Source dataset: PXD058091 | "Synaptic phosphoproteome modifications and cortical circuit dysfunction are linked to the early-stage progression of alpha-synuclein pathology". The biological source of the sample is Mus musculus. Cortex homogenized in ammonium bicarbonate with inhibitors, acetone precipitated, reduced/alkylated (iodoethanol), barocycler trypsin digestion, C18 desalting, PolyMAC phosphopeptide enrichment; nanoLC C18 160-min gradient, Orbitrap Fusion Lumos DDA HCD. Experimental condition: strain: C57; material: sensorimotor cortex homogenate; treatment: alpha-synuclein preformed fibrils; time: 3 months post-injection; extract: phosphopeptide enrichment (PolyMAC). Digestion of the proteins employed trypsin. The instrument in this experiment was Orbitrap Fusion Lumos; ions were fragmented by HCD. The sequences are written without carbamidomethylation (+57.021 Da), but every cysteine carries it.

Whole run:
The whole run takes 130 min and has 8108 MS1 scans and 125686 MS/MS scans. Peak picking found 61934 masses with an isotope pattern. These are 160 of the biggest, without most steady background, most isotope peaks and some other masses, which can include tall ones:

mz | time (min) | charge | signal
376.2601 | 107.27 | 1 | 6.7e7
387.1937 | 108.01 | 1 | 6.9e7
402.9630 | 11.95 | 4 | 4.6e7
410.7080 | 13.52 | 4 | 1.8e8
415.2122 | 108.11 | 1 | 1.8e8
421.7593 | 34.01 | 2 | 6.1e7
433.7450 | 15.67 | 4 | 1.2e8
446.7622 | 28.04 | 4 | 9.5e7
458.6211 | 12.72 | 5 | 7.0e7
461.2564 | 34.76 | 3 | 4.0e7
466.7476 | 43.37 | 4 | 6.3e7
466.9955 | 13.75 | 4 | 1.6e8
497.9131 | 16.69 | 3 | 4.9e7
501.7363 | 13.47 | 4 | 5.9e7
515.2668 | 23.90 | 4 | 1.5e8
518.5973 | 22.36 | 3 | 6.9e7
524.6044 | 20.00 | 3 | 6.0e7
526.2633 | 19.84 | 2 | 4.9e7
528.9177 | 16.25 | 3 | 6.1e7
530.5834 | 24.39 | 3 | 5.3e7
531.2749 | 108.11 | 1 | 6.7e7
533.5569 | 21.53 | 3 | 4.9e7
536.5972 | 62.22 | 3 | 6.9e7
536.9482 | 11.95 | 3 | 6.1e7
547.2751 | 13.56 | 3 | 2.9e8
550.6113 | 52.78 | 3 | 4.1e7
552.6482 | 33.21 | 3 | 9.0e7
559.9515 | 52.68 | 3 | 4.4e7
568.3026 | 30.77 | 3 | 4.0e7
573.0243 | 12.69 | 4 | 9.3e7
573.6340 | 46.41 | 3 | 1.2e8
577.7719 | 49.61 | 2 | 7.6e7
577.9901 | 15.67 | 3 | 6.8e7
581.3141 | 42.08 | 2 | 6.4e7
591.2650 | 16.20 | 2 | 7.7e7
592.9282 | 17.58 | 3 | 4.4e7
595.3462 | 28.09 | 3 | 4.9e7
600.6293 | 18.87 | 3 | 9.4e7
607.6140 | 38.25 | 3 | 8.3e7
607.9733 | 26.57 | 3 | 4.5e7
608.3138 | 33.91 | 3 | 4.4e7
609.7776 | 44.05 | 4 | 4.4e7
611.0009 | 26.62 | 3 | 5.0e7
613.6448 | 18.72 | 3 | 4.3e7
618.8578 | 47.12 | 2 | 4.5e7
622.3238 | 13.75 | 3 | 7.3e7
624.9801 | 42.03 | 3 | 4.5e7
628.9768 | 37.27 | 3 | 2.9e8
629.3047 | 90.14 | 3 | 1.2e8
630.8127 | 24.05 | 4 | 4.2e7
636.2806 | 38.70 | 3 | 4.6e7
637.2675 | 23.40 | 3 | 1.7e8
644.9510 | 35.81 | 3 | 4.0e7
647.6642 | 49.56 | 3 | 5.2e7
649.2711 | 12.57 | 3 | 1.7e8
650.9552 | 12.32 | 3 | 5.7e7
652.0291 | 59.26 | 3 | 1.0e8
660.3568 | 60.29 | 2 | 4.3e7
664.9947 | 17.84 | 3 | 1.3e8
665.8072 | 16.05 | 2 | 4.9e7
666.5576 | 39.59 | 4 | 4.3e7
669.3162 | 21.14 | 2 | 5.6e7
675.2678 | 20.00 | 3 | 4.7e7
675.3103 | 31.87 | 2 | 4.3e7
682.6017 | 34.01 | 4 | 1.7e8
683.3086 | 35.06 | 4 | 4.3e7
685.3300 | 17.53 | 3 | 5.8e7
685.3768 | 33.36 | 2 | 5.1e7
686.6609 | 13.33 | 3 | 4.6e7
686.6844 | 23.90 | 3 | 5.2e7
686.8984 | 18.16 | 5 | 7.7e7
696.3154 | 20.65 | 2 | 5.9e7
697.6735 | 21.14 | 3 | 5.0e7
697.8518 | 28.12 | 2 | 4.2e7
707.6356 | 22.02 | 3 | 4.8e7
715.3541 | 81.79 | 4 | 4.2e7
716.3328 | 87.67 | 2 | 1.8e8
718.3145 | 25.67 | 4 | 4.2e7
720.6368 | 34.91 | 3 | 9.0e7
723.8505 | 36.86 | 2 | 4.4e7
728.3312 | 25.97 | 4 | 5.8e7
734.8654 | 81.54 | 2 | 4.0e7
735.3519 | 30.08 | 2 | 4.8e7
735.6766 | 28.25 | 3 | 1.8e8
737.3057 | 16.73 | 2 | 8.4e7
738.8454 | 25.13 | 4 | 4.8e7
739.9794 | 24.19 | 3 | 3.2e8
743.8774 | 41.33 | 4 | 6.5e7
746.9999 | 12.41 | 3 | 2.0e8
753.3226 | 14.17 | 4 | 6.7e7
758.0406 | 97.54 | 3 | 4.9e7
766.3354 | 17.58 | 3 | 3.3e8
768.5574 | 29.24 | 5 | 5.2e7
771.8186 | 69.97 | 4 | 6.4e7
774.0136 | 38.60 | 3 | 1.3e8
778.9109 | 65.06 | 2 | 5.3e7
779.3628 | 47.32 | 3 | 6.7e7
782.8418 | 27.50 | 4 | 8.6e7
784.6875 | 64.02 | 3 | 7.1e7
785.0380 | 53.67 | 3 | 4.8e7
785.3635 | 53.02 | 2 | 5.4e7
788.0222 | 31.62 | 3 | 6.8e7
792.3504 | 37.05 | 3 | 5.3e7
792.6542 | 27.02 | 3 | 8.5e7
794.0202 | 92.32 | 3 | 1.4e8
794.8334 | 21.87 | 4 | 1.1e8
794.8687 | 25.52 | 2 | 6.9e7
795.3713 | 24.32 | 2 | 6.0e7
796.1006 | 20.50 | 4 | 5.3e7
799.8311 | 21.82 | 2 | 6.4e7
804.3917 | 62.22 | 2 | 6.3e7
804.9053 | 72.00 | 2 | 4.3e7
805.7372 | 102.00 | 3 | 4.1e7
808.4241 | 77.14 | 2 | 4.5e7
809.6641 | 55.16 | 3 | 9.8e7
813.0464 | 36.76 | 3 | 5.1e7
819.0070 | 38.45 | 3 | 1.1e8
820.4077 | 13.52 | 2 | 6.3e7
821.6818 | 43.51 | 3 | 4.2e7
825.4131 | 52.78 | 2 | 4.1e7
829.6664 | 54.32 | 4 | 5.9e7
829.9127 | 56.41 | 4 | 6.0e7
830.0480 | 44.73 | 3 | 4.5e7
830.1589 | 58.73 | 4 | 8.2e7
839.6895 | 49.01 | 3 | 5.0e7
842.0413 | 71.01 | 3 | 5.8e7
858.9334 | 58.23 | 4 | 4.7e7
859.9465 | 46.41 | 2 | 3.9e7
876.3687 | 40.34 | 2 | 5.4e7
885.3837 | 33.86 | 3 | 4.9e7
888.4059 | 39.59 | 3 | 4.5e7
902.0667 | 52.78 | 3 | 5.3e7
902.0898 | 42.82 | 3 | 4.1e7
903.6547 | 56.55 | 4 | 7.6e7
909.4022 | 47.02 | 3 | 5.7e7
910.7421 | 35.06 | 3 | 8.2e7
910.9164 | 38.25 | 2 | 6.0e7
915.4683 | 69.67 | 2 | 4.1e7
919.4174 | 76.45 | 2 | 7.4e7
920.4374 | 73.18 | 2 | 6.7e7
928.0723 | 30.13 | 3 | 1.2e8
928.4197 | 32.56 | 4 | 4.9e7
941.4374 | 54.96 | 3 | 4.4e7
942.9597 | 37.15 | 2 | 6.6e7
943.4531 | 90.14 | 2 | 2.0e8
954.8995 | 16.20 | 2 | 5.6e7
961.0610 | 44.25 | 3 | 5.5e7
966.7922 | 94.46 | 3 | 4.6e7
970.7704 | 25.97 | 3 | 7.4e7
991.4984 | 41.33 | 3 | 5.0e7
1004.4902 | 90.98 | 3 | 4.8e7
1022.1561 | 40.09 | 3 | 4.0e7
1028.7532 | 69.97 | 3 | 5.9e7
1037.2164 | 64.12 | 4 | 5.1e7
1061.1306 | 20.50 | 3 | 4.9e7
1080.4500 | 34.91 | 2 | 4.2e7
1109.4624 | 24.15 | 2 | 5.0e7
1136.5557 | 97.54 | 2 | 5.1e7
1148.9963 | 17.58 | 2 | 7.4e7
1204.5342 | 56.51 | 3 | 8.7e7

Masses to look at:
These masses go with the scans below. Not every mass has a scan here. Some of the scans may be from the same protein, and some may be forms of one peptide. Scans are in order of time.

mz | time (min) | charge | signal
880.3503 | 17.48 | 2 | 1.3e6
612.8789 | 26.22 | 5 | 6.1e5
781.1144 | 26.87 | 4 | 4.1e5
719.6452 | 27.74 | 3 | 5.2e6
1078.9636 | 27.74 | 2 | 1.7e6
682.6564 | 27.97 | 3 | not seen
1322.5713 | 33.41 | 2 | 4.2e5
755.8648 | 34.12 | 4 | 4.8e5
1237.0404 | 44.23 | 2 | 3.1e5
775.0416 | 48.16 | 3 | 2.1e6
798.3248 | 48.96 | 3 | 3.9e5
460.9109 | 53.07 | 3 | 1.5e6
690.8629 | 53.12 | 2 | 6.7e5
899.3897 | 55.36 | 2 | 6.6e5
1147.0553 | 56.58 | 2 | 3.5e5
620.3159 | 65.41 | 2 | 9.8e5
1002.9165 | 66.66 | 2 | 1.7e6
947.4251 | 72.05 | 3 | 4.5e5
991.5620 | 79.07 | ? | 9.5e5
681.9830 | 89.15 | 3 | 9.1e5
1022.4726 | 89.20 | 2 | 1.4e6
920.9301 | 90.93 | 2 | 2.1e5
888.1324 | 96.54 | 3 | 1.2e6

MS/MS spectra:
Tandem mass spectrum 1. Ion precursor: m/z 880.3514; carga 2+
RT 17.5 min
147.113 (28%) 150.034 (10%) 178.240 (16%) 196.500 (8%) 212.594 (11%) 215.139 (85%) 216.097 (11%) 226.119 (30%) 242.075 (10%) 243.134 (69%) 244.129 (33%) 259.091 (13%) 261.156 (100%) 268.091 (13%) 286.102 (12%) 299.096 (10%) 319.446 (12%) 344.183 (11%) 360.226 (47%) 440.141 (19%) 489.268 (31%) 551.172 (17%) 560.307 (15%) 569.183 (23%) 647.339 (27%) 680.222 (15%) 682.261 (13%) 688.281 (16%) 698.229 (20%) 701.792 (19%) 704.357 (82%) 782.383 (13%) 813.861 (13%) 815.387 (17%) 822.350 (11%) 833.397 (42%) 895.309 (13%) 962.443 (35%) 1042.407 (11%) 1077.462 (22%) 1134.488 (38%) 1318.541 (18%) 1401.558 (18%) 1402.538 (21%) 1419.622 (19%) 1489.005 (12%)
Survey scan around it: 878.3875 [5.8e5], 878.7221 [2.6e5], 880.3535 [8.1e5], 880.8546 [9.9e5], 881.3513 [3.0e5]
Fragment assignments:
ion	m/z
y1	147.113
a2	215.139
internal GSA	216.097
b2	243.134
y2-NH3	244.129
internal EE	259.091
y2	261.156
b3	344.183
y3	360.226
y4	489.268
y5	560.307
y6	647.339
y7	704.357
y8-H2O	815.387
y8	833.397
y9	962.443
y10	1077.462
y11	1134.488
y13-H3PO4	1318.541
b14-H3PO4	1401.558
Possible identities:
  LETS[Phospho]DGDEEGSAEVNK (0.98)
Source protein: Transient receptor potential cation channel subfamily V member 2 (Trpv2, Q9WTR1)

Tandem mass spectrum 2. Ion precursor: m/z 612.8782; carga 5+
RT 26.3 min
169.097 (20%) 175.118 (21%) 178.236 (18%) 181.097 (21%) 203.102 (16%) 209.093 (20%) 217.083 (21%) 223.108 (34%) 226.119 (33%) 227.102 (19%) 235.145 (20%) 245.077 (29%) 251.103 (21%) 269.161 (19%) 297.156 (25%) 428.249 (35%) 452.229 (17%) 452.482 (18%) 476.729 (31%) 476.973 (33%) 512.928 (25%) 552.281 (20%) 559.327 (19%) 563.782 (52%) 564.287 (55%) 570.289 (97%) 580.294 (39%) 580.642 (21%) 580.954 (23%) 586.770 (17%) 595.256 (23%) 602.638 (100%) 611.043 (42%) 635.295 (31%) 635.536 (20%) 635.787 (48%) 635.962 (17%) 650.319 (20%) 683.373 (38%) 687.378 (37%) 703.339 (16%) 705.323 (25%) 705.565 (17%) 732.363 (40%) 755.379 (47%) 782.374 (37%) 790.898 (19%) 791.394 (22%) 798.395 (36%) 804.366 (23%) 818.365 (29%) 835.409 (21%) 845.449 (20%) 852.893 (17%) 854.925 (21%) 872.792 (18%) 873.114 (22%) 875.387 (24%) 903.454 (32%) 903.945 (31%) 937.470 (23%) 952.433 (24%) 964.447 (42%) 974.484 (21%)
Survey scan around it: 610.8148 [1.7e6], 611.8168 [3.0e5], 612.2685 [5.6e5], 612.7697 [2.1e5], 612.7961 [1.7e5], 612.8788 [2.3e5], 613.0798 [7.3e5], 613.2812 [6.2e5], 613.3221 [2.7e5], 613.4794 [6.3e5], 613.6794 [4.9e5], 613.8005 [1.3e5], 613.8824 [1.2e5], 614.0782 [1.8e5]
Fragment assignments:
ion	m/z
b4-H2O^2+	226.119
internal PGAA	297.156
b5-H2O	552.281
b5	570.289
y18^3+	635.295
y12-H3PO4^2+	650.319
b6	683.373
y14-H3PO4^2+	755.379
y15-H3PO4^2+	790.898
y15-H3PO4^2+ iso1	791.394
b7	798.395
y14^2+	804.366
y17-H3PO4^2+	854.925
y16^2+	875.387
y18-H3PO4^2+	903.454
y18^2+	952.433
Possible identities:
  KPDQTLDEDDPGAAPLKGS[Phospho]GTHMNDKDK (0.50)
  KPDQTLDEDDPGAAPLKGSGT[Phospho]HMNDKDK (0.35)
Source protein: Basigin (Bsg, P18572)

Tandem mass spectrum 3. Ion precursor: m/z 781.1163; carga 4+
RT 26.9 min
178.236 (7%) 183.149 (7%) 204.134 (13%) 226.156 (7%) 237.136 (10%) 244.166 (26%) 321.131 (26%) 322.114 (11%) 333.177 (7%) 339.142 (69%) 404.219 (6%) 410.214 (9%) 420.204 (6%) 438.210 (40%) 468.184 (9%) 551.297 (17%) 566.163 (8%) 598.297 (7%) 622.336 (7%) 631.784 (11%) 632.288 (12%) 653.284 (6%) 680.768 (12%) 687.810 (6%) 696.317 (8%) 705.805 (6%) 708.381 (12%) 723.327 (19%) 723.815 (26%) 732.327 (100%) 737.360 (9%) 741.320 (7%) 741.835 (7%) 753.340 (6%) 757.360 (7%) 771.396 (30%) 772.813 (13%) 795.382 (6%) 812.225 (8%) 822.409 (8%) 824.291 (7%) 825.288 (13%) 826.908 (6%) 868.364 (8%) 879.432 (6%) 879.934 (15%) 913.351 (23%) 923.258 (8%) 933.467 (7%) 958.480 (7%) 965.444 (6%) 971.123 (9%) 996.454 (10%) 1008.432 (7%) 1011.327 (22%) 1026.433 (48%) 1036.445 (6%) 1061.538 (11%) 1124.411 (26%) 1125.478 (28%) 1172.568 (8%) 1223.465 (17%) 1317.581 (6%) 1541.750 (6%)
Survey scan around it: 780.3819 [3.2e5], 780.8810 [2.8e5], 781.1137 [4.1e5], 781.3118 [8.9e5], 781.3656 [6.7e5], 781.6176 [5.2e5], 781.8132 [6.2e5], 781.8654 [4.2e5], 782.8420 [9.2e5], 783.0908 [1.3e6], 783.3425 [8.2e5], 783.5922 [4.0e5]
Fragment assignments:
ion	m/z
a2	183.149
y2-H2O	226.156
y2	244.166
b11-H3PO4^2+	598.297
b14-H3PO4^2+	741.835
y14^2+	771.396
y15-H2O^2+	826.908
y16^2+	879.432
y8	958.480
y26^3+	971.123
y10	1172.568
y14	1541.750
Possible identities:
  LPSSRQS[Phospho]VEDNASEPSGKDVDDVQEKPK (0.30)
  LPS[Phospho]SRQSVEDNASEPSGKDVDDVQEKPK (0.30)
  LPSS[Phospho]RQSVEDNASEPSGKDVDDVQEKPK (0.25)
Source protein: Molybdenum cofactor synthesis 2 (Mocs2, E9PVP5)

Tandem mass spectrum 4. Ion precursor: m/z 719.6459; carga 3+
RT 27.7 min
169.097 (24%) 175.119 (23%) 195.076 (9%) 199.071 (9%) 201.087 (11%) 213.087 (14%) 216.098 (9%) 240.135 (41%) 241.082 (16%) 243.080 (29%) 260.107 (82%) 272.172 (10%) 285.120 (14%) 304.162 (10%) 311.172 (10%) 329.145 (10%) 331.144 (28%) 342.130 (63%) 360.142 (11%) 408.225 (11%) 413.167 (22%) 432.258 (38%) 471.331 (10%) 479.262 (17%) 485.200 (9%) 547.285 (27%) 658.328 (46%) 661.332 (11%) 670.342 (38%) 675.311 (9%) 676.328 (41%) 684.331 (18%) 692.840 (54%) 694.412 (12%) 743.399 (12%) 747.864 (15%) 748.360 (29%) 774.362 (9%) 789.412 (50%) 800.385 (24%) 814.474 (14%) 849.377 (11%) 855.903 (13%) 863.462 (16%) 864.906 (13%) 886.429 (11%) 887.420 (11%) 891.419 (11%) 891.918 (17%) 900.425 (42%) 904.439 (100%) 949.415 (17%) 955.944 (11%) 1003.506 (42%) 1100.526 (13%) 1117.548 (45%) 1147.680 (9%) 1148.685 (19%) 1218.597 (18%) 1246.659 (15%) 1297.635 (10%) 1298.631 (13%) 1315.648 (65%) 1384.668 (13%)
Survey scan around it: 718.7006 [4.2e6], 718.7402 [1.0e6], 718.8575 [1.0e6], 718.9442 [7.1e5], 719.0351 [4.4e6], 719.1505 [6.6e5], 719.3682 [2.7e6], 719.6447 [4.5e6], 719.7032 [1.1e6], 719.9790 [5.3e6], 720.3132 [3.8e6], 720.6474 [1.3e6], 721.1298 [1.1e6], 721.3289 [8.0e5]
Fragment assignments:
ion	m/z
y1	175.119
internal AE	201.087
internal SQ	216.098
b2-NH3	243.080
b2	260.107
y2	304.162
internal QAE	329.145
b3	331.144
y3	432.258
y4	547.285
y11^2+	658.328
y5	676.328
y12-H3PO4^2+	692.840
y6	789.412
y14-H3PO4^2+	800.385
y14^2+	849.377
y15-H3PO4^2+	864.906
y7-H2O	886.429
y7-NH3	887.420
y16-H3PO4^2+	900.425
y7	904.439
y16^2+	949.415
y8	1003.506
y9-NH3	1100.526
y9	1117.548
y10	1218.597
y11-H2O	1297.635
y11-NH3	1298.631
y11	1315.648
y12-H3PO4	1384.668
Possible identities:
  MQAESQS[Phospho]PTNVDLEDKER (0.99)
Source protein: 182 kDa tankyrase-1-binding protein (Tnks1bp1, P58871)

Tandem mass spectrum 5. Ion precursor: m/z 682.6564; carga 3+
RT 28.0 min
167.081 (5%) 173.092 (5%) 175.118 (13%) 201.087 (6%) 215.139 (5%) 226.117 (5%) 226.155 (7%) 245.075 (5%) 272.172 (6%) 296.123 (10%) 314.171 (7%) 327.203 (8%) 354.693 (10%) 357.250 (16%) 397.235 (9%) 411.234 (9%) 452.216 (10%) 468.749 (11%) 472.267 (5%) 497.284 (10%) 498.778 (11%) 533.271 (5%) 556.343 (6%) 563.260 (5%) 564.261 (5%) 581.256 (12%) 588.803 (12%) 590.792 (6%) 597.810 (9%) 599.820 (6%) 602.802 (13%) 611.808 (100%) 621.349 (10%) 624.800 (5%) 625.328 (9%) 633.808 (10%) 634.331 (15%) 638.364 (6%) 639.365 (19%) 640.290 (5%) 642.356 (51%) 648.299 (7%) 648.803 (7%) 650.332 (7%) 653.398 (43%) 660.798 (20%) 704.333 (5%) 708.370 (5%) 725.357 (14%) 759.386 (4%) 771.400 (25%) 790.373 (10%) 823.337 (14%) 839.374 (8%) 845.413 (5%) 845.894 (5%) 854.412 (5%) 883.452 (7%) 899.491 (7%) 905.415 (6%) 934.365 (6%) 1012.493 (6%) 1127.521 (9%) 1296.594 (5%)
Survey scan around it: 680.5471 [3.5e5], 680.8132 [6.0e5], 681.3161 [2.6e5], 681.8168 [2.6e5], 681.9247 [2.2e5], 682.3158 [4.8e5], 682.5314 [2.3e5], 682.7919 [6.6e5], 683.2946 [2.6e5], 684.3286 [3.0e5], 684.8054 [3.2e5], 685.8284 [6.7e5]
Fragment assignments:
ion	m/z
internal PGA	226.117
y7^2+	327.203
b6-H3PO4^2+	354.693
y3	357.250
b7-H3PO4^2+	411.234
b8-H3PO4^2+	468.749
b4	497.284
b9-H3PO4^2+	533.271
y6	556.343
y11^2+	564.261
b11-H3PO4^2+	648.299
b11-H3PO4^2+ iso1	648.803
y7	653.398
y9	883.452
y10	1012.493
y11	1127.521
Possible identities:
  RKPDQT[Phospho]LDEDDPGAAPLK (0.99)
Source protein: Basigin (Bsg, P18572)

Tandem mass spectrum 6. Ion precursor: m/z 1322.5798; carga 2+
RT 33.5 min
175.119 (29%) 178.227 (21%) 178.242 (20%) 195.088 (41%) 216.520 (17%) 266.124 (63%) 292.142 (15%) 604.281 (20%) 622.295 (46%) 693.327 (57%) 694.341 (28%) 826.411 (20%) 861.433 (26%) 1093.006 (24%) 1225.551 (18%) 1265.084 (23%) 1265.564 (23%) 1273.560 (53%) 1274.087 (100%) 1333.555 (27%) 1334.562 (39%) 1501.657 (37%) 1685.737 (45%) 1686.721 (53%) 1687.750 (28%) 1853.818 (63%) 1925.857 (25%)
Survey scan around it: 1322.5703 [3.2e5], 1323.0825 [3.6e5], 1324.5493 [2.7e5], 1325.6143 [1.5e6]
Fragment assignments:
ion	m/z
y1	175.119
b2	195.088
b3	266.124
b7-H2O	604.281
b7	622.295
b8	693.327
b10	861.433
y24^2+	1225.551
y12-H3PO4	1333.555
y12-H3PO4 iso1	1334.562
y14-H3PO4	1501.657
y16-H3PO4	1685.737
y18-H3PO4	1853.818
Possible identities:
  GHAPSTAAPAPSPAPMSSSVQS[Phospho]DEER (0.40)
  GHAPSTAAPAPSPAPMSSS[Phospho]VQSDEER (0.20)
  GHAPSTAAPAPSPAPMSS[Phospho]SVQSDEER (0.15)
  GHAPSTAAPAPSPAPMS[Phospho]SSVQSDEER (0.15)
Source protein: Transmembrane protein 163 (Tmem163, Q8C996)

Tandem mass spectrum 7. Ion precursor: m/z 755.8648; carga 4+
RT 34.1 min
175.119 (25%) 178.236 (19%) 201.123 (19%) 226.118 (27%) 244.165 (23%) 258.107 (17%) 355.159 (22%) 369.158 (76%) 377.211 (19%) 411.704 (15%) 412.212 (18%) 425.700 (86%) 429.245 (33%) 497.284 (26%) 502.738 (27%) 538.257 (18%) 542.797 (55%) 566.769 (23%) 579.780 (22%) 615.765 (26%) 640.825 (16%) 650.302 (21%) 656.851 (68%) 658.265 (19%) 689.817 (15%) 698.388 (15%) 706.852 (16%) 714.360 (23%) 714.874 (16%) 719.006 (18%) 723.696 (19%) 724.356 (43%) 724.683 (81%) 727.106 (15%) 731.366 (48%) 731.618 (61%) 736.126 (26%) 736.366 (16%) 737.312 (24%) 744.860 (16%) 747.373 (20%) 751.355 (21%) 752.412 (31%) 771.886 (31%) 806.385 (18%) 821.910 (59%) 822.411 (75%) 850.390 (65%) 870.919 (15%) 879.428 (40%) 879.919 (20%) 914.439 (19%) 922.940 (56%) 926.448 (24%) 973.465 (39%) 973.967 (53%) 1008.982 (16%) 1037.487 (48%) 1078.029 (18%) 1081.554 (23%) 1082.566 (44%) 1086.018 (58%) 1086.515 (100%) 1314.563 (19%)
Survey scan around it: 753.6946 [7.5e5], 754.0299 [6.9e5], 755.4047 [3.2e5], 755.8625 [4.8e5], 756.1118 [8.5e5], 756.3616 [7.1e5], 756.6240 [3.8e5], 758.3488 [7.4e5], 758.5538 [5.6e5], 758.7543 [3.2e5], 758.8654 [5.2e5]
Fragment assignments:
ion	m/z
y1	175.119
internal PGA	226.118
internal AGE	258.107
b6^2+	369.158
b7^2+	425.700
y5	497.284
b9^2+	502.738
b10^2+	538.257
y11^2+	542.797
b11-H2O^2+	579.780
b13-H3PO4^2+	640.825
y13^2+	656.851
b13^2+	689.817
y14^2+	714.360
y22^3+	724.356
parent-H3PO4^4+	731.366
parent-H3PO4^4+ iso1	731.618
b6	737.312
parent-H2O^4+	751.355
b7-H3PO4	752.412
y16^2+	821.910
y16^2+ iso1	822.411
b7	850.390
y17-NH3^2+	870.919
y17^2+	879.428
y18-NH3^2+	914.439
y18^2+	922.940
y19^2+	973.465
y19^2+ iso1	973.967
y20^2+	1008.982
y21^2+	1037.487
y22^2+	1086.018
y22^2+ iso1	1086.515
Possible identities:
  RRS[Phospho]AGELPGATSDTNDIDTTAASRPGPAR (0.90)
Source protein: SH2B adapter protein 3 (Sh2b3, O09039)

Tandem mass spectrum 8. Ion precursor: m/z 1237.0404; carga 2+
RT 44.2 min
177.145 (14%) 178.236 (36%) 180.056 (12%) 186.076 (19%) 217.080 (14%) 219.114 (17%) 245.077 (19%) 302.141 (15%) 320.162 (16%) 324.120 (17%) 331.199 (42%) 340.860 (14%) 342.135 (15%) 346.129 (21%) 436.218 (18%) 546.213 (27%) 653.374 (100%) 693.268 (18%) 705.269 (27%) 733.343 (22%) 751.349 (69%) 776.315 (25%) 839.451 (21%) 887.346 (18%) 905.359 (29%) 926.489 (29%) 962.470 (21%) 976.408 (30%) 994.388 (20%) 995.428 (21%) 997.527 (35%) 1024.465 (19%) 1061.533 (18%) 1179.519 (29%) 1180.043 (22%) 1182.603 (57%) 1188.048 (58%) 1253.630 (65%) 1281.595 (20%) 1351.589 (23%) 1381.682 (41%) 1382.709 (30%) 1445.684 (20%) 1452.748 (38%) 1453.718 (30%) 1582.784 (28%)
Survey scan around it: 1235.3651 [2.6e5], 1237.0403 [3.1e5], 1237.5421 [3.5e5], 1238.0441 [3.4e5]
Fragment assignments:
ion	m/z
b2	219.114
internal DE	245.077
b3	320.162
y3	331.199
b5-H2O	546.213
y6-H3PO4	653.374
b6	693.268
y6-H2O	733.343
y6	751.349
b7-H2O	776.315
y7-H3PO4	839.451
b8-H2O	905.359
y8-H3PO4	926.489
b9-H2O	976.408
b9	994.388
y9-H3PO4	997.527
y8	1024.465
y11-H3PO4	1182.603
parent-H3PO4^2+	1188.048
y12-H3PO4	1253.630
y13-H3PO4	1381.682
y14-H3PO4	1452.748
Possible identities:
  AFTDEETEAQAGQASWPRS[Phospho]PSK (0.98)
Source protein: Dystrophia myotonica WD repeat-containing protein (Dmwd, Q08274)

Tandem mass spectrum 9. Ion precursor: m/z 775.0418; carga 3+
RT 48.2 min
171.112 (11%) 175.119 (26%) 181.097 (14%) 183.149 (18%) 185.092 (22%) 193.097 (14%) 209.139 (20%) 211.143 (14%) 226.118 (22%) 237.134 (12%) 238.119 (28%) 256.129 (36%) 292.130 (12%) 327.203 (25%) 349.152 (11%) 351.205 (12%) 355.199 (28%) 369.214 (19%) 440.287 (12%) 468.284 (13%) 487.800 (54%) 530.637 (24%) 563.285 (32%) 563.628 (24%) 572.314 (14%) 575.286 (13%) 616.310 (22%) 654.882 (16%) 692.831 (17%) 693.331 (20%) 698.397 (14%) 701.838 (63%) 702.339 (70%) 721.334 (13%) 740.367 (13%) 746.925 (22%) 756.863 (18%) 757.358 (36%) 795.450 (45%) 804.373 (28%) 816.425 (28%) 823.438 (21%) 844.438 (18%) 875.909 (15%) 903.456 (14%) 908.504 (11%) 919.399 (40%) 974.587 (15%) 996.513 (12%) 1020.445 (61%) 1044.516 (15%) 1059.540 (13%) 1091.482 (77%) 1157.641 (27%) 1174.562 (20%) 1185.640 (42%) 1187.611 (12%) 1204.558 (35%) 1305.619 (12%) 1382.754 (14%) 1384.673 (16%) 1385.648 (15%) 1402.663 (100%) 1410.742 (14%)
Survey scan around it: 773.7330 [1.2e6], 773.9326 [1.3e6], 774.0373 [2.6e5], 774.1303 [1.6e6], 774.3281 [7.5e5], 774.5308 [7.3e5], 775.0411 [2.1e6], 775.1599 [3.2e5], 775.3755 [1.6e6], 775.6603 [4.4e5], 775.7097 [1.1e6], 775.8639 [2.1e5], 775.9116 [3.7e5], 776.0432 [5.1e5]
Fragment assignments: no assignments
Possible identities: unidentified

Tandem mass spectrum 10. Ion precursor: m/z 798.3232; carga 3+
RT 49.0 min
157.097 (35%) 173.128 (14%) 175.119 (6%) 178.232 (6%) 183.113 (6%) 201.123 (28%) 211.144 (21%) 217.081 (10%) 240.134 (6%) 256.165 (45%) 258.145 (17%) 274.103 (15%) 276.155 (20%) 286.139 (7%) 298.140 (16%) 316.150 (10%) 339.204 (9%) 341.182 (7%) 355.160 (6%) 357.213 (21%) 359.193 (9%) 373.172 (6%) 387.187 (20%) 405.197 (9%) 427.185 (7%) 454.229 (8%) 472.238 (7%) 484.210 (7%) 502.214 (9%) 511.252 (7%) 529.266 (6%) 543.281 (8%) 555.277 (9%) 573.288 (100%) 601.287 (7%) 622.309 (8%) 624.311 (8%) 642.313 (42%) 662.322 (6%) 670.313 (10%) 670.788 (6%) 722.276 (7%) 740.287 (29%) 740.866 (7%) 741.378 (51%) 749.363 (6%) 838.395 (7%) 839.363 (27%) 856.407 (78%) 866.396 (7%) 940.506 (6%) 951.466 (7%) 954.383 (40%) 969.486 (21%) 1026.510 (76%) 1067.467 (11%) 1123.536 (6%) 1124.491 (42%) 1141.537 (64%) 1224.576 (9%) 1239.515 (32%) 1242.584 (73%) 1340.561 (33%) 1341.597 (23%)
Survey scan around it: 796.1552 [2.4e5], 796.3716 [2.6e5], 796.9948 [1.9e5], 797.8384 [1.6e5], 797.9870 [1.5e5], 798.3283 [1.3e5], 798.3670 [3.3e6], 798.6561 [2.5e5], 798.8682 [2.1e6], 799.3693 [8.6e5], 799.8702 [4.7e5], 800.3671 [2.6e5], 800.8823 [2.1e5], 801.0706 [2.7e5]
Fragment assignments: no assignments
Possible identities: not identified

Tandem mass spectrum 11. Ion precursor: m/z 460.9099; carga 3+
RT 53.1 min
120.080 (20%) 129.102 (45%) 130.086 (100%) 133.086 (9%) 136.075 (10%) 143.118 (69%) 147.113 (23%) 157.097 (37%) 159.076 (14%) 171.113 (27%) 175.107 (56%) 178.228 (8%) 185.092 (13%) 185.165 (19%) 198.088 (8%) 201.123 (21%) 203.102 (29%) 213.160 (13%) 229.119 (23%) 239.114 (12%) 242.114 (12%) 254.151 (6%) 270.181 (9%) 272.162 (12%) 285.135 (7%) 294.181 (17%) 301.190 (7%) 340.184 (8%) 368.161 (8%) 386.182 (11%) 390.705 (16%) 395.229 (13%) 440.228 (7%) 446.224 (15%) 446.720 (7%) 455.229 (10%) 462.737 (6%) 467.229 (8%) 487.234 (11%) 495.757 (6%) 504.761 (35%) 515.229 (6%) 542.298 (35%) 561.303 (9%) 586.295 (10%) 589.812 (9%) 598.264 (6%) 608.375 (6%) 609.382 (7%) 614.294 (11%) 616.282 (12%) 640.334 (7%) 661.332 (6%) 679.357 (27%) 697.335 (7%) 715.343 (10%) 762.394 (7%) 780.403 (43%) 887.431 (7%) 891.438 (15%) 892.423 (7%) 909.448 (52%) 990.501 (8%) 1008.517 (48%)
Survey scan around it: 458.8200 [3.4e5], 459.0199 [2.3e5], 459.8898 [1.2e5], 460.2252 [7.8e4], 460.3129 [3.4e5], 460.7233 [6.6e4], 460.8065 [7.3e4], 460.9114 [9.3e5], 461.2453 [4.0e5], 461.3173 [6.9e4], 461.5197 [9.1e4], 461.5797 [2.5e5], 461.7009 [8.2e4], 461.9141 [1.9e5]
Fragment assignments:
ion	m/z
Imm-F	120.080
y1-H2O	129.102
y1-NH3	130.086
internal GI-CO	143.118
y1	147.113
internal TG	159.076
internal GI	171.113
a2	175.107
b2-H2O	185.092
internal IV-CO	185.165
internal VE-CO	201.123
b2	203.102
internal IV	213.160
internal VE	229.119
internal TH	239.114
b3-H2O	242.114
internal TGI-H2O	254.151
internal GIV	270.181
internal TGI	272.162
internal HF	285.135
y2	294.181
y5^2+	340.184
internal THF	386.182
y6^2+	390.705
y3	395.229
y7-H2O^2+	446.224
y7^2+	455.229
internal THFT	487.234
y8-H2O^2+	495.757
y8^2+	504.761
y4	542.298
y9^2+	561.303
y10^2+	589.812
y11^2+	640.334
y5	679.357
y6-H2O	762.394
y6	780.403
y7-H2O	891.438
y7-NH3	892.423
y7	909.448
y8-H2O	990.501
y8	1008.517
Possible identities:
  TTGIVETHFTFK (0.99)
Source protein: Guanine nucleotide-binding protein G(o) subunit alpha (Gnao1, P18872) (or a close relative)

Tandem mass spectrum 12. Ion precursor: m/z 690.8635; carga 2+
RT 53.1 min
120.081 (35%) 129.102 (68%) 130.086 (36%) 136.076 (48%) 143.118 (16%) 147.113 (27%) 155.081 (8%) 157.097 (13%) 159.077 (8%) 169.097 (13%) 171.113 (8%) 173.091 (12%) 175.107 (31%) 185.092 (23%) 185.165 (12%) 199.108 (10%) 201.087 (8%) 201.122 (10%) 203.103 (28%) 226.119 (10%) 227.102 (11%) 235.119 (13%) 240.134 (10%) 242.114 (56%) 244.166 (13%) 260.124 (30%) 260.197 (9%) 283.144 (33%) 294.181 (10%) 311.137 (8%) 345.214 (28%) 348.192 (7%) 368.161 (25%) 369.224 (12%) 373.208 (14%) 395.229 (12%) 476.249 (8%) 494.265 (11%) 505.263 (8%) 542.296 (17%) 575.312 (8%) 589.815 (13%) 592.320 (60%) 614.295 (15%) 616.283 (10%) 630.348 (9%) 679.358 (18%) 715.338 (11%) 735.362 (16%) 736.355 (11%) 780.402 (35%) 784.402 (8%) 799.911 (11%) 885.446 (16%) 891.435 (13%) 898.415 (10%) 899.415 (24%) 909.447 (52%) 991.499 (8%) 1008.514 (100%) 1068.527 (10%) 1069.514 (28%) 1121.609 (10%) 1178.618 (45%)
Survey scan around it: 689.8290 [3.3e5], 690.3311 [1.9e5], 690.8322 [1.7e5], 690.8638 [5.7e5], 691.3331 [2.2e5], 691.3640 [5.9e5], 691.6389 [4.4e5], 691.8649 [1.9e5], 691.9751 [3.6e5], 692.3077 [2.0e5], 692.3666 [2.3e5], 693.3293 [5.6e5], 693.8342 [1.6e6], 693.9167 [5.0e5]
Same neutral mass as scan 11, at another charge and at about the same time. Recurring here: that scan's y2, y3, y4, y5, y6, y7, y8 and y10^2+.
Fragment assignments:
ion	m/z
Imm-F	120.081
y1-H2O	129.102
y1-NH3	130.086
internal GI-CO	143.118
y1	147.113
internal TG	159.077
internal GI	171.113
a2	175.107
b2-H2O	185.092
b2	203.103
b3-H2O	242.114
b3	260.124
y2	294.181
a4	345.214
b4	373.208
y3	395.229
y4	542.296
y10^2+	589.815
y5	679.358
y6	780.402
y7-H2O	891.435
y7	909.447
y8	1008.514
y10	1178.618
Possible identities:
  TTGIVETHFTFK (0.99)
Source protein: Guanine nucleotide-binding protein G(o) subunit alpha (Gnao1, P18872) (or a close relative)

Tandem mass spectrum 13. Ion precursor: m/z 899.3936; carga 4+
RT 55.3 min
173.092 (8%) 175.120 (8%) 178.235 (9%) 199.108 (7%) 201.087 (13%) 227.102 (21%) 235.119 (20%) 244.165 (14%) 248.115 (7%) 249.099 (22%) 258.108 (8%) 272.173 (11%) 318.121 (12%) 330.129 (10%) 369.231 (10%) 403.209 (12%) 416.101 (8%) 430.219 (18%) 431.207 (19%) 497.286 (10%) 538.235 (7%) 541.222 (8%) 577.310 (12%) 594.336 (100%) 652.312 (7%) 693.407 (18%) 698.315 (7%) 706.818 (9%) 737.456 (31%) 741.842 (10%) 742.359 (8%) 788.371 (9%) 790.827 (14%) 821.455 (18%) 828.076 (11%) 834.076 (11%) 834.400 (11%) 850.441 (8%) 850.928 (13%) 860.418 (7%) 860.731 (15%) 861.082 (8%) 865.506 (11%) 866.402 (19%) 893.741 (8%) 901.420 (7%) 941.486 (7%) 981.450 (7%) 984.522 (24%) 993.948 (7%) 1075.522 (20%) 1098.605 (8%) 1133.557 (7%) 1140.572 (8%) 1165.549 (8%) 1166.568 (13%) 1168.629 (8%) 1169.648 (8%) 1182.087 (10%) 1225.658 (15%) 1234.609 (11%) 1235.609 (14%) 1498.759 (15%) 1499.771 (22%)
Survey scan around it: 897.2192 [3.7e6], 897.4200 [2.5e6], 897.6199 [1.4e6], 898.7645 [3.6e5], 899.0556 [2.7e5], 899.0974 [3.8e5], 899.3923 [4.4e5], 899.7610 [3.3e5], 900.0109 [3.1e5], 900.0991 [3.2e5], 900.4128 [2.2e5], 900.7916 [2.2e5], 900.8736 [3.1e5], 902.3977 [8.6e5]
Fragment assignments:
ion	m/z
a2	173.092
b2	201.087
y2	244.165
b3	330.129
y7^2+	369.231
b6-H3PO4	541.222
y7	737.456
y9	865.506
y12	1168.629
Possible identities:
  AEEAAS[Phospho]ASADGDPSGEEEEPEVTSSDTGAPVSPLPK picked at isotope +1 (0.20)
  AEEAASAS[Phospho]ADGDPSGEEEEPEVTSSDTGAPVSPLPK picked at isotope +1 (0.15)
  AEEAASASADGDPS[Phospho]GEEEEPEVTSSDTGAPVSPLPK picked at isotope +1 (0.10)
  AEEAASASADGDPSGEEEEPEVTS[Phospho]SDTGAPVSPLPK picked at isotope +1 (0.05)
  anything else (0.50)
Source protein: Dystrophia myotonica WD repeat-containing protein (Dmwd, Q08274), if the peptide is right

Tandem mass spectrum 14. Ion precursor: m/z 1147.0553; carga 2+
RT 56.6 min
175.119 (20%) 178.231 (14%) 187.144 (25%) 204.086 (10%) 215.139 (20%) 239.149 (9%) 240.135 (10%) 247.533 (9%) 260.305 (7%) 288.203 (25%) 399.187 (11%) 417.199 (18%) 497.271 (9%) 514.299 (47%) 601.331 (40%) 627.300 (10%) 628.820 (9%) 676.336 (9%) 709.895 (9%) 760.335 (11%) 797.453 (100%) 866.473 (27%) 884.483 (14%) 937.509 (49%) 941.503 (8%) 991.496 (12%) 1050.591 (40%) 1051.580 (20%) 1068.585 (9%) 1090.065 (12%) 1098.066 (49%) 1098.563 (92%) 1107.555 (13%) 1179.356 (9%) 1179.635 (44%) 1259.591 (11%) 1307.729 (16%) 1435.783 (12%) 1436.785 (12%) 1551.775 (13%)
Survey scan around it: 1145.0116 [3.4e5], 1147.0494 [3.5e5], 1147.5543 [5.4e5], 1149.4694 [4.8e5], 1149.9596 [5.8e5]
Fragment assignments:
ion	m/z
y1	175.119
a2	187.144
b2	215.139
y2	288.203
b4-H2O	399.187
b4	417.199
y4-NH3	497.271
y4	514.299
y5	601.331
b6-H2O	627.300
b7	760.335
y7	797.453
y8-H3PO4	866.473
y9-H3PO4	937.509
y10-H3PO4	1050.591
parent-H3PO4^2+	1098.066
parent-H3PO4^2+ iso1	1098.563
y11-H3PO4	1179.635
y12-H3PO4	1307.729
y13-H3PO4	1435.783
y13-H3PO4 iso1	1436.785
Possible identities:
  TLSDVEDQKELAS[Phospho]PVSPELR (0.99)
Source protein: E3 ubiquitin-protein ligase UBR4 (Ubr4, A2AN08)

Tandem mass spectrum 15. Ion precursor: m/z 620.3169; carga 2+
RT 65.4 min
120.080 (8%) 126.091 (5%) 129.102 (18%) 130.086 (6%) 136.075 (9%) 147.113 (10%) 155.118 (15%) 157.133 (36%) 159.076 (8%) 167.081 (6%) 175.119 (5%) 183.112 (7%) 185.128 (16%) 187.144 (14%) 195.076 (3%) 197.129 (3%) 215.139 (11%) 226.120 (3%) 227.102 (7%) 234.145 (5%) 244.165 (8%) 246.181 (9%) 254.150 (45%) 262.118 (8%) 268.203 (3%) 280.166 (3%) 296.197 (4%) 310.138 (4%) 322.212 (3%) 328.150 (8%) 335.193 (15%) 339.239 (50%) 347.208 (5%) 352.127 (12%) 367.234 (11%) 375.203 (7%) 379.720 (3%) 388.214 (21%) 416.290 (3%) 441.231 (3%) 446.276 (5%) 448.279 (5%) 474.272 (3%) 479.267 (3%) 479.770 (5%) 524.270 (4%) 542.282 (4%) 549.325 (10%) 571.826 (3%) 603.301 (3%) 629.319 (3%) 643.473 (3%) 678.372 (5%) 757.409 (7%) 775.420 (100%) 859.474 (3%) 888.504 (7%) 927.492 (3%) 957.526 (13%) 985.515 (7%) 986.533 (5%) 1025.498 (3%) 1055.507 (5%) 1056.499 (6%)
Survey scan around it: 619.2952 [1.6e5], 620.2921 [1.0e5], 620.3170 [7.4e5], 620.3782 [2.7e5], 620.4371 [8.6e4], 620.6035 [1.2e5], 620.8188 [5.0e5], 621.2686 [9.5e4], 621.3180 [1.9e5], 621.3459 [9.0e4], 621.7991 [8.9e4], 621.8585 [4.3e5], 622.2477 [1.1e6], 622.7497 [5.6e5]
Fragment assignments:
ion	m/z
y1-H2O	129.102
y1-NH3	130.086
y1	147.113
a2	157.133
b2	185.128
internal TL-CO	187.144
internal TL-H2O	197.129
internal TL	215.139
internal PE	227.102
y2	234.145
b3-H3PO4	254.150
internal PET-H2O	310.138
internal PET	328.150
y3	335.193
b3	352.127
b4-H3PO4	367.234
y7^2+	388.214
y4	448.279
y9-H3PO4^2+	479.267
internal PETLT	542.282
y5	549.325
internal PETLTS	629.319
y6	678.372
y7-H2O	757.409
y7	775.420
y8	888.504
y9-H3PO4	957.526
y9	1055.507
Possible identities:
  ALS[Phospho]LPETLTSK (0.99)
Source protein: Protein unc-79 homolog (Unc79, Q0KK59)

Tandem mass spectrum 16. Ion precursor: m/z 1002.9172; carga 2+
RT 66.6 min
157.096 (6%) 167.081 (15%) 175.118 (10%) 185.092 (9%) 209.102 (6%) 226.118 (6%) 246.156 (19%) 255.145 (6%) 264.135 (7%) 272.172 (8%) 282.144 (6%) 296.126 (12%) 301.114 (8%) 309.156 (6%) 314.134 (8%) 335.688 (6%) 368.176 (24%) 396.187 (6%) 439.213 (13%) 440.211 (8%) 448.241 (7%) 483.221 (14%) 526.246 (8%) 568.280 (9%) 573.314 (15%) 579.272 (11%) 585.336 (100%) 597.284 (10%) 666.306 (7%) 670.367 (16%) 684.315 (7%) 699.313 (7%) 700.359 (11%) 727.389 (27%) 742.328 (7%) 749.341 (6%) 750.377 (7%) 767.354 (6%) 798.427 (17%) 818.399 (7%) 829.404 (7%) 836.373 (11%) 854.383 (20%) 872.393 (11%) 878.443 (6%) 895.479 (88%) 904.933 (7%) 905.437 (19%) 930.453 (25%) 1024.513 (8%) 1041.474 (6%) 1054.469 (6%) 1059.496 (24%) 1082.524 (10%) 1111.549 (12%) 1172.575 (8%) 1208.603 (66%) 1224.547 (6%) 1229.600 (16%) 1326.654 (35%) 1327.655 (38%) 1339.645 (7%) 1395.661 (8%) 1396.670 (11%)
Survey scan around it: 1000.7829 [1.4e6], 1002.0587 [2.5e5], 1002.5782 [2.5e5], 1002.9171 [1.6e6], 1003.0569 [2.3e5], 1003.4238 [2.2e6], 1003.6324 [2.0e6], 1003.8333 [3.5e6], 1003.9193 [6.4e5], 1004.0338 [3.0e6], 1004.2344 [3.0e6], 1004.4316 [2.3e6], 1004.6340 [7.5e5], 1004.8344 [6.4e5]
Fragment assignments:
ion	m/z
y1	175.118
y2	246.156
b4-H3PO4	301.114
y5	585.336
y6	700.359
y7	829.404
y8	930.453
y9	1059.496
y10	1172.575
y11	1229.600
y12	1326.654
y12 iso1	1327.655
Possible identities:
  S[Phospho]SGSLS[Phospho]PGLETEDPLEAR (0.45)
  SSGS[Phospho]LS[Phospho]PGLETEDPLEAR (0.35)
  SS[Phospho]GSLS[Phospho]PGLETEDPLEAR (0.15)
Source protein: 182 kDa tankyrase-1-binding protein (Tnks1bp1, P58871)

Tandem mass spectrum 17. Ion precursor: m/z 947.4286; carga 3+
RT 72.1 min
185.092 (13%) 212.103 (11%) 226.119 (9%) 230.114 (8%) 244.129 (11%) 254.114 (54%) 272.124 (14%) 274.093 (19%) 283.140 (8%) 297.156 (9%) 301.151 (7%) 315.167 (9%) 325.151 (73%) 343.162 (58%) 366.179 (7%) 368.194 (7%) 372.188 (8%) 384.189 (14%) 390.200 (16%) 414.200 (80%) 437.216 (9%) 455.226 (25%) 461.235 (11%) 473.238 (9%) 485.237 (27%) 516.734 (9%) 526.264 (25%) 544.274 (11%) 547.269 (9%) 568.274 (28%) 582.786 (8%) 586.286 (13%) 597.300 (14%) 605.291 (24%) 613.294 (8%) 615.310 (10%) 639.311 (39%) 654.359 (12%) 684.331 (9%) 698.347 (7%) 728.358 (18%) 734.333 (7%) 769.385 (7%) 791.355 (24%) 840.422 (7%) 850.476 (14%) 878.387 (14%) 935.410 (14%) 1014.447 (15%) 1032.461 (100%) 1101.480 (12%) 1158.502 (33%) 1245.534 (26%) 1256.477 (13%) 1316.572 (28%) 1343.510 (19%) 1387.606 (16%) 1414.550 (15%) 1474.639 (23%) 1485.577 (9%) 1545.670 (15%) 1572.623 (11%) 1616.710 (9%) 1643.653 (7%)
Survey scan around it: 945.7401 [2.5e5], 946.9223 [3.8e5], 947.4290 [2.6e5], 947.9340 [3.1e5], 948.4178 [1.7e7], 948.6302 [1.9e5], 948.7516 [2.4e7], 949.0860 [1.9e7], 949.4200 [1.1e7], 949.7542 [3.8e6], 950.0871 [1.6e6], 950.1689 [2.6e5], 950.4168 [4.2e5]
Fragment assignments:
ion	m/z
internal GTA-H2O	212.103
internal GTA	230.114
internal EAA-H2O	254.114
internal EAA	272.124
internal SVN-H2O	283.140
internal SVN	301.151
a3	315.167
b3-H2O	325.151
b3	343.162
internal ASVN	372.188
b4	414.200
b5	485.237
b11^2+	597.300
y6-H2O	615.310
y10	1101.480
y11	1158.502
y14	1387.606
Possible identities:
  VNEAAPEKPQEDSGTAGGISS[Phospho]TSASVNR picked at isotope +1 (0.10)
  VNEAAPEKPQEDSGTAGGIS[Phospho]STSASVNR picked at isotope +1 (0.10)
  VNEAAPEKPQEDSGTAGGISSTS[Phospho]ASVNR picked at isotope +1 (0.05)
  anything else (0.75)
Source protein: E3 ubiquitin-protein ligase UBR4 (Ubr4, A2AN08), if the peptide is right

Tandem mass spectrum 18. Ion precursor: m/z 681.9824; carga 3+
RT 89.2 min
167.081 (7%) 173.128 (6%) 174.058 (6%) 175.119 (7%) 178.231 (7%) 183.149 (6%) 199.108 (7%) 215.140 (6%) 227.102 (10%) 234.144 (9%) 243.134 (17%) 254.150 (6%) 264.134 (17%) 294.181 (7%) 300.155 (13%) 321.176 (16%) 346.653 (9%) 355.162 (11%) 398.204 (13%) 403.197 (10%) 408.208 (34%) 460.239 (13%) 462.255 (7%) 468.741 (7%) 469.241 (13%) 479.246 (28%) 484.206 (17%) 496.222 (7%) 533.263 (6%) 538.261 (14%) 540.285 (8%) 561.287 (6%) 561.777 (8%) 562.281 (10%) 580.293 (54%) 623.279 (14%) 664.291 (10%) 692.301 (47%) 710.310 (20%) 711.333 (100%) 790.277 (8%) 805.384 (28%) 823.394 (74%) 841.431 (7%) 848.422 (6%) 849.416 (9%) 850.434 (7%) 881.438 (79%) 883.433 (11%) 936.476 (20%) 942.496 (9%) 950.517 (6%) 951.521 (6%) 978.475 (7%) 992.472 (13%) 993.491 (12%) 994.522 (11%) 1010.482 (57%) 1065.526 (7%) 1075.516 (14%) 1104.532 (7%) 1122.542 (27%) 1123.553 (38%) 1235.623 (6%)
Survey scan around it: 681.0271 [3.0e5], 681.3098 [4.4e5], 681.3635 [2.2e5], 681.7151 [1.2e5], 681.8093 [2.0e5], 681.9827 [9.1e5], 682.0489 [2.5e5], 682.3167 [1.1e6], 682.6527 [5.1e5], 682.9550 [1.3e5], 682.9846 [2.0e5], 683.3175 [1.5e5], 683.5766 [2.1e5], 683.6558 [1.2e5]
Fragment assignments:
ion	m/z
b2-H3PO4	167.081
internal LE-CO	215.140
y2	234.144
internal LE	243.134
b3-H3PO4	264.134
internal LEG	300.155
y3	321.176
internal GIMT	403.197
y4	408.208
y5	479.246
y11^2+	562.281
y6	580.293
b7-H3PO4	623.279
b8-H3PO4	710.310
y7	711.333
b8-H2O	790.277
b9-H3PO4	823.394
y9	881.438
b10-H3PO4	936.476
y10-H2O	992.472
y10	1010.482
b11-H3PO4	1065.526
b12-H3PO4	1122.542
b13-H3PO4	1235.623
Possible identities:
  S[Phospho]PPSGSQSLLEGIMTASSSK (0.95)
Source protein: 182 kDa tankyrase-1-binding protein (Tnks1bp1, P58871)

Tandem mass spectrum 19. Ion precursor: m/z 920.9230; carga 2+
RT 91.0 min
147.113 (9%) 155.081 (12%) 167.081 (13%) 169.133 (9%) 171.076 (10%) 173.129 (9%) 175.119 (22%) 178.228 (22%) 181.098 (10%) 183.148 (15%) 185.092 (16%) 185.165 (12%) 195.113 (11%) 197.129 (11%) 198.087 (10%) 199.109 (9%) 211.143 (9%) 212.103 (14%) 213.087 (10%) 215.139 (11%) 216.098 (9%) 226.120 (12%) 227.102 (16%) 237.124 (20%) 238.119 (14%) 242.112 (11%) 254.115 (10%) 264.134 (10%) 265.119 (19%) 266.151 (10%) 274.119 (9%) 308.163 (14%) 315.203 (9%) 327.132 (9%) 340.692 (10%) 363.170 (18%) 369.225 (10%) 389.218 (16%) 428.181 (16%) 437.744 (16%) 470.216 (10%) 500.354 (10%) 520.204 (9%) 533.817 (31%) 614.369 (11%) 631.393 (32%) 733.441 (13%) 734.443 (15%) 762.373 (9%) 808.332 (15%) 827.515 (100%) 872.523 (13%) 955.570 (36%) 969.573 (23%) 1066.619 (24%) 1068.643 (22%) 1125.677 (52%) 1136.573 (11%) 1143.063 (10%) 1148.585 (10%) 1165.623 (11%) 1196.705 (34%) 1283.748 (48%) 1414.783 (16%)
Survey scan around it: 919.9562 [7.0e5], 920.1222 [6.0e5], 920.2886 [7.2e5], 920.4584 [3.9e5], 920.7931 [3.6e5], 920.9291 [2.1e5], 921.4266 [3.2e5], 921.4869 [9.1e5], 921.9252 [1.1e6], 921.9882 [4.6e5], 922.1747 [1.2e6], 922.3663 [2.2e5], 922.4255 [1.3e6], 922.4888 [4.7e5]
Fragment assignments: no assignments
Possible identities: unassigned

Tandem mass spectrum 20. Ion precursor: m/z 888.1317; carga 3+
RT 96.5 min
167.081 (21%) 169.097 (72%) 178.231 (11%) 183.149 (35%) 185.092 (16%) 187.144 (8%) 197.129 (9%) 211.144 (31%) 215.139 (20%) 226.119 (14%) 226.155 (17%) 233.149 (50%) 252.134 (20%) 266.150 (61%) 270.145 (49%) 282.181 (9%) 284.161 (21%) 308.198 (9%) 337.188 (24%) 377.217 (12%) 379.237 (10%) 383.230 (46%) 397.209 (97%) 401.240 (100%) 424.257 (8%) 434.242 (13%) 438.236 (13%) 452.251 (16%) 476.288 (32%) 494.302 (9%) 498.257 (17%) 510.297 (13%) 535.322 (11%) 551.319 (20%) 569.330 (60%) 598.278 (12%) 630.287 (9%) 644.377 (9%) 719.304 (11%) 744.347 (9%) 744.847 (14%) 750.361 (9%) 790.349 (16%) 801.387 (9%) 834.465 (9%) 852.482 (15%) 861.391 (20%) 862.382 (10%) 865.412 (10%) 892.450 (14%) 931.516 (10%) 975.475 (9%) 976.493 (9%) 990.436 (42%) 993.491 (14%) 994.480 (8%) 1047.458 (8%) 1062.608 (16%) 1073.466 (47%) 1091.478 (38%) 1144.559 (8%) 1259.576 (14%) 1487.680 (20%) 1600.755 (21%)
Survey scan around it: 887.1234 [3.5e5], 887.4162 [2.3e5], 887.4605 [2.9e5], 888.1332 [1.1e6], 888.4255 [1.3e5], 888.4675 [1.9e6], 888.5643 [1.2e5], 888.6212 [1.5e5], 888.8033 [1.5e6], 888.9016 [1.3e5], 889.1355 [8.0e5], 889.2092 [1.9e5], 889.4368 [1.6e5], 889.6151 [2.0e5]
Fragment assignments:
ion	m/z
internal PS-H2O	167.081
internal PA	169.097
internal LP-CO	183.149
internal PS	185.092
internal VP	197.129
internal LP	211.144
y2-H2O	215.139
b2	226.155
y2	233.149
internal TPA-H2O	252.134
internal PAP	266.150
internal TPA	270.145
internal PAL	282.181
internal PSV	284.161
internal PLP	308.198
internal PAPA	337.188
y4-H2O	383.230
internal PALD	397.209
y4	401.240
internal PAPAT	438.236
internal PSVPA	452.251
y6-H2O	551.319
y6	569.330
b12^2+	630.287
b14^2+	744.347
b14^2+ iso1	744.847
b7	790.349
y9-H2O	834.465
y9	852.482
b8	861.391
b9-H3PO4	892.450
b9	990.436
b10-H3PO4	993.491
y11	1062.608
b10-H2O	1073.466
b10	1091.478
b12	1259.576
b14	1487.680
b15	1600.755
Possible identities:
  KPS[Phospho]PTQAAETPALDLPLPSVPAPATL (0.80)
  KPSPT[Phospho]QAAETPALDLPLPSVPAPATL (0.15)
Source protein: Negative elongation factor B (Nelfb, Q8C4Y3)

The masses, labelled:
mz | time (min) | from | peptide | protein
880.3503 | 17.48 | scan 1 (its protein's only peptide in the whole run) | LETS[Phospho]DGDEEGSAEVNK | Trpv2 (rests on one peptide)
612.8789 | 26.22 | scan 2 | KPDQTLDEDDPGAAPLKGS[Phospho]GTHMNDKDK (site uncertain) | Bsg
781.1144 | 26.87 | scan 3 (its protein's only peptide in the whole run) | LPSSRQS[Phospho]VEDNASEPSGKDVDDVQEKPK (site uncertain) | Mocs2 (rests on one peptide)
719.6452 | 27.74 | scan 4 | MQAESQS[Phospho]PTNVDLEDKER | Tnks1bp1
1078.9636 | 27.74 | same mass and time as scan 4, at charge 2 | MQAESQS[Phospho]PTNVDLEDKER | Tnks1bp1
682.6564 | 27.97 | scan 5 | RKPDQT[Phospho]LDEDDPGAAPLK | Bsg
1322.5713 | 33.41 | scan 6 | GHAPSTAAPAPSPAPMSSSVQS[Phospho]DEER (site uncertain) | Tmem163
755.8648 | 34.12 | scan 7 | RRS[Phospho]AGELPGATSDTNDIDTTAASRPGPAR | Sh2b3
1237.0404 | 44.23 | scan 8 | AFTDEETEAQAGQASWPRS[Phospho]PSK | Dmwd
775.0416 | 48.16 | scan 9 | unlabelled | -
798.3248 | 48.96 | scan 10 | unlabelled | -
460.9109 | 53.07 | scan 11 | TTGIVETHFTFK | Gnao1 (or a close relative)
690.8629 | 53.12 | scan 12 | TTGIVETHFTFK | Gnao1 (or a close relative)
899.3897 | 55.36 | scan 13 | AEEAAS[Phospho]ASADGDPSGEEEEPEVTSSDTGAPVSPLPK picked at isotope +1 (only a guess) | Dmwd, if the peptide is right
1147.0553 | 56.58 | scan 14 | TLSDVEDQKELAS[Phospho]PVSPELR | Ubr4
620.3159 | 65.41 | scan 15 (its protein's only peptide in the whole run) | ALS[Phospho]LPETLTSK | Unc79 (rests on one peptide)
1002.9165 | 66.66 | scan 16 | S[Phospho]SGSLS[Phospho]PGLETEDPLEAR (site uncertain) | Tnks1bp1
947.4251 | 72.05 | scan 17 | VNEAAPEKPQEDSGTAGGISS[Phospho]TSASVNR picked at isotope +1 (only a guess) | Ubr4, if the peptide is right
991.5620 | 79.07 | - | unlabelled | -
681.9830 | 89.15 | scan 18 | S[Phospho]PPSGSQSLLEGIMTASSSK | Tnks1bp1
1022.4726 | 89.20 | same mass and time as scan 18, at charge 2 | S[Phospho]PPSGSQSLLEGIMTASSSK | Tnks1bp1
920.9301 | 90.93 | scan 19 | unlabelled | -
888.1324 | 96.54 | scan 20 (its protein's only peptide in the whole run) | KPS[Phospho]PTQAAETPALDLPLPSVPAPATL (site uncertain) | Nelfb (rests on one peptide)

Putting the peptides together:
- Scans 2 and 5: 2 peptides of Basigin (Bsg, P18572). These scans cover residues 353-381 of its 389 residues.
- Scans 4, 16 and 18: 3 peptides of 182 kDa tankyrase-1-binding protein (Tnks1bp1, P58871). These scans cover residues 1057-1074, 1370-1387 and 1437-1456 of its 1720 residues.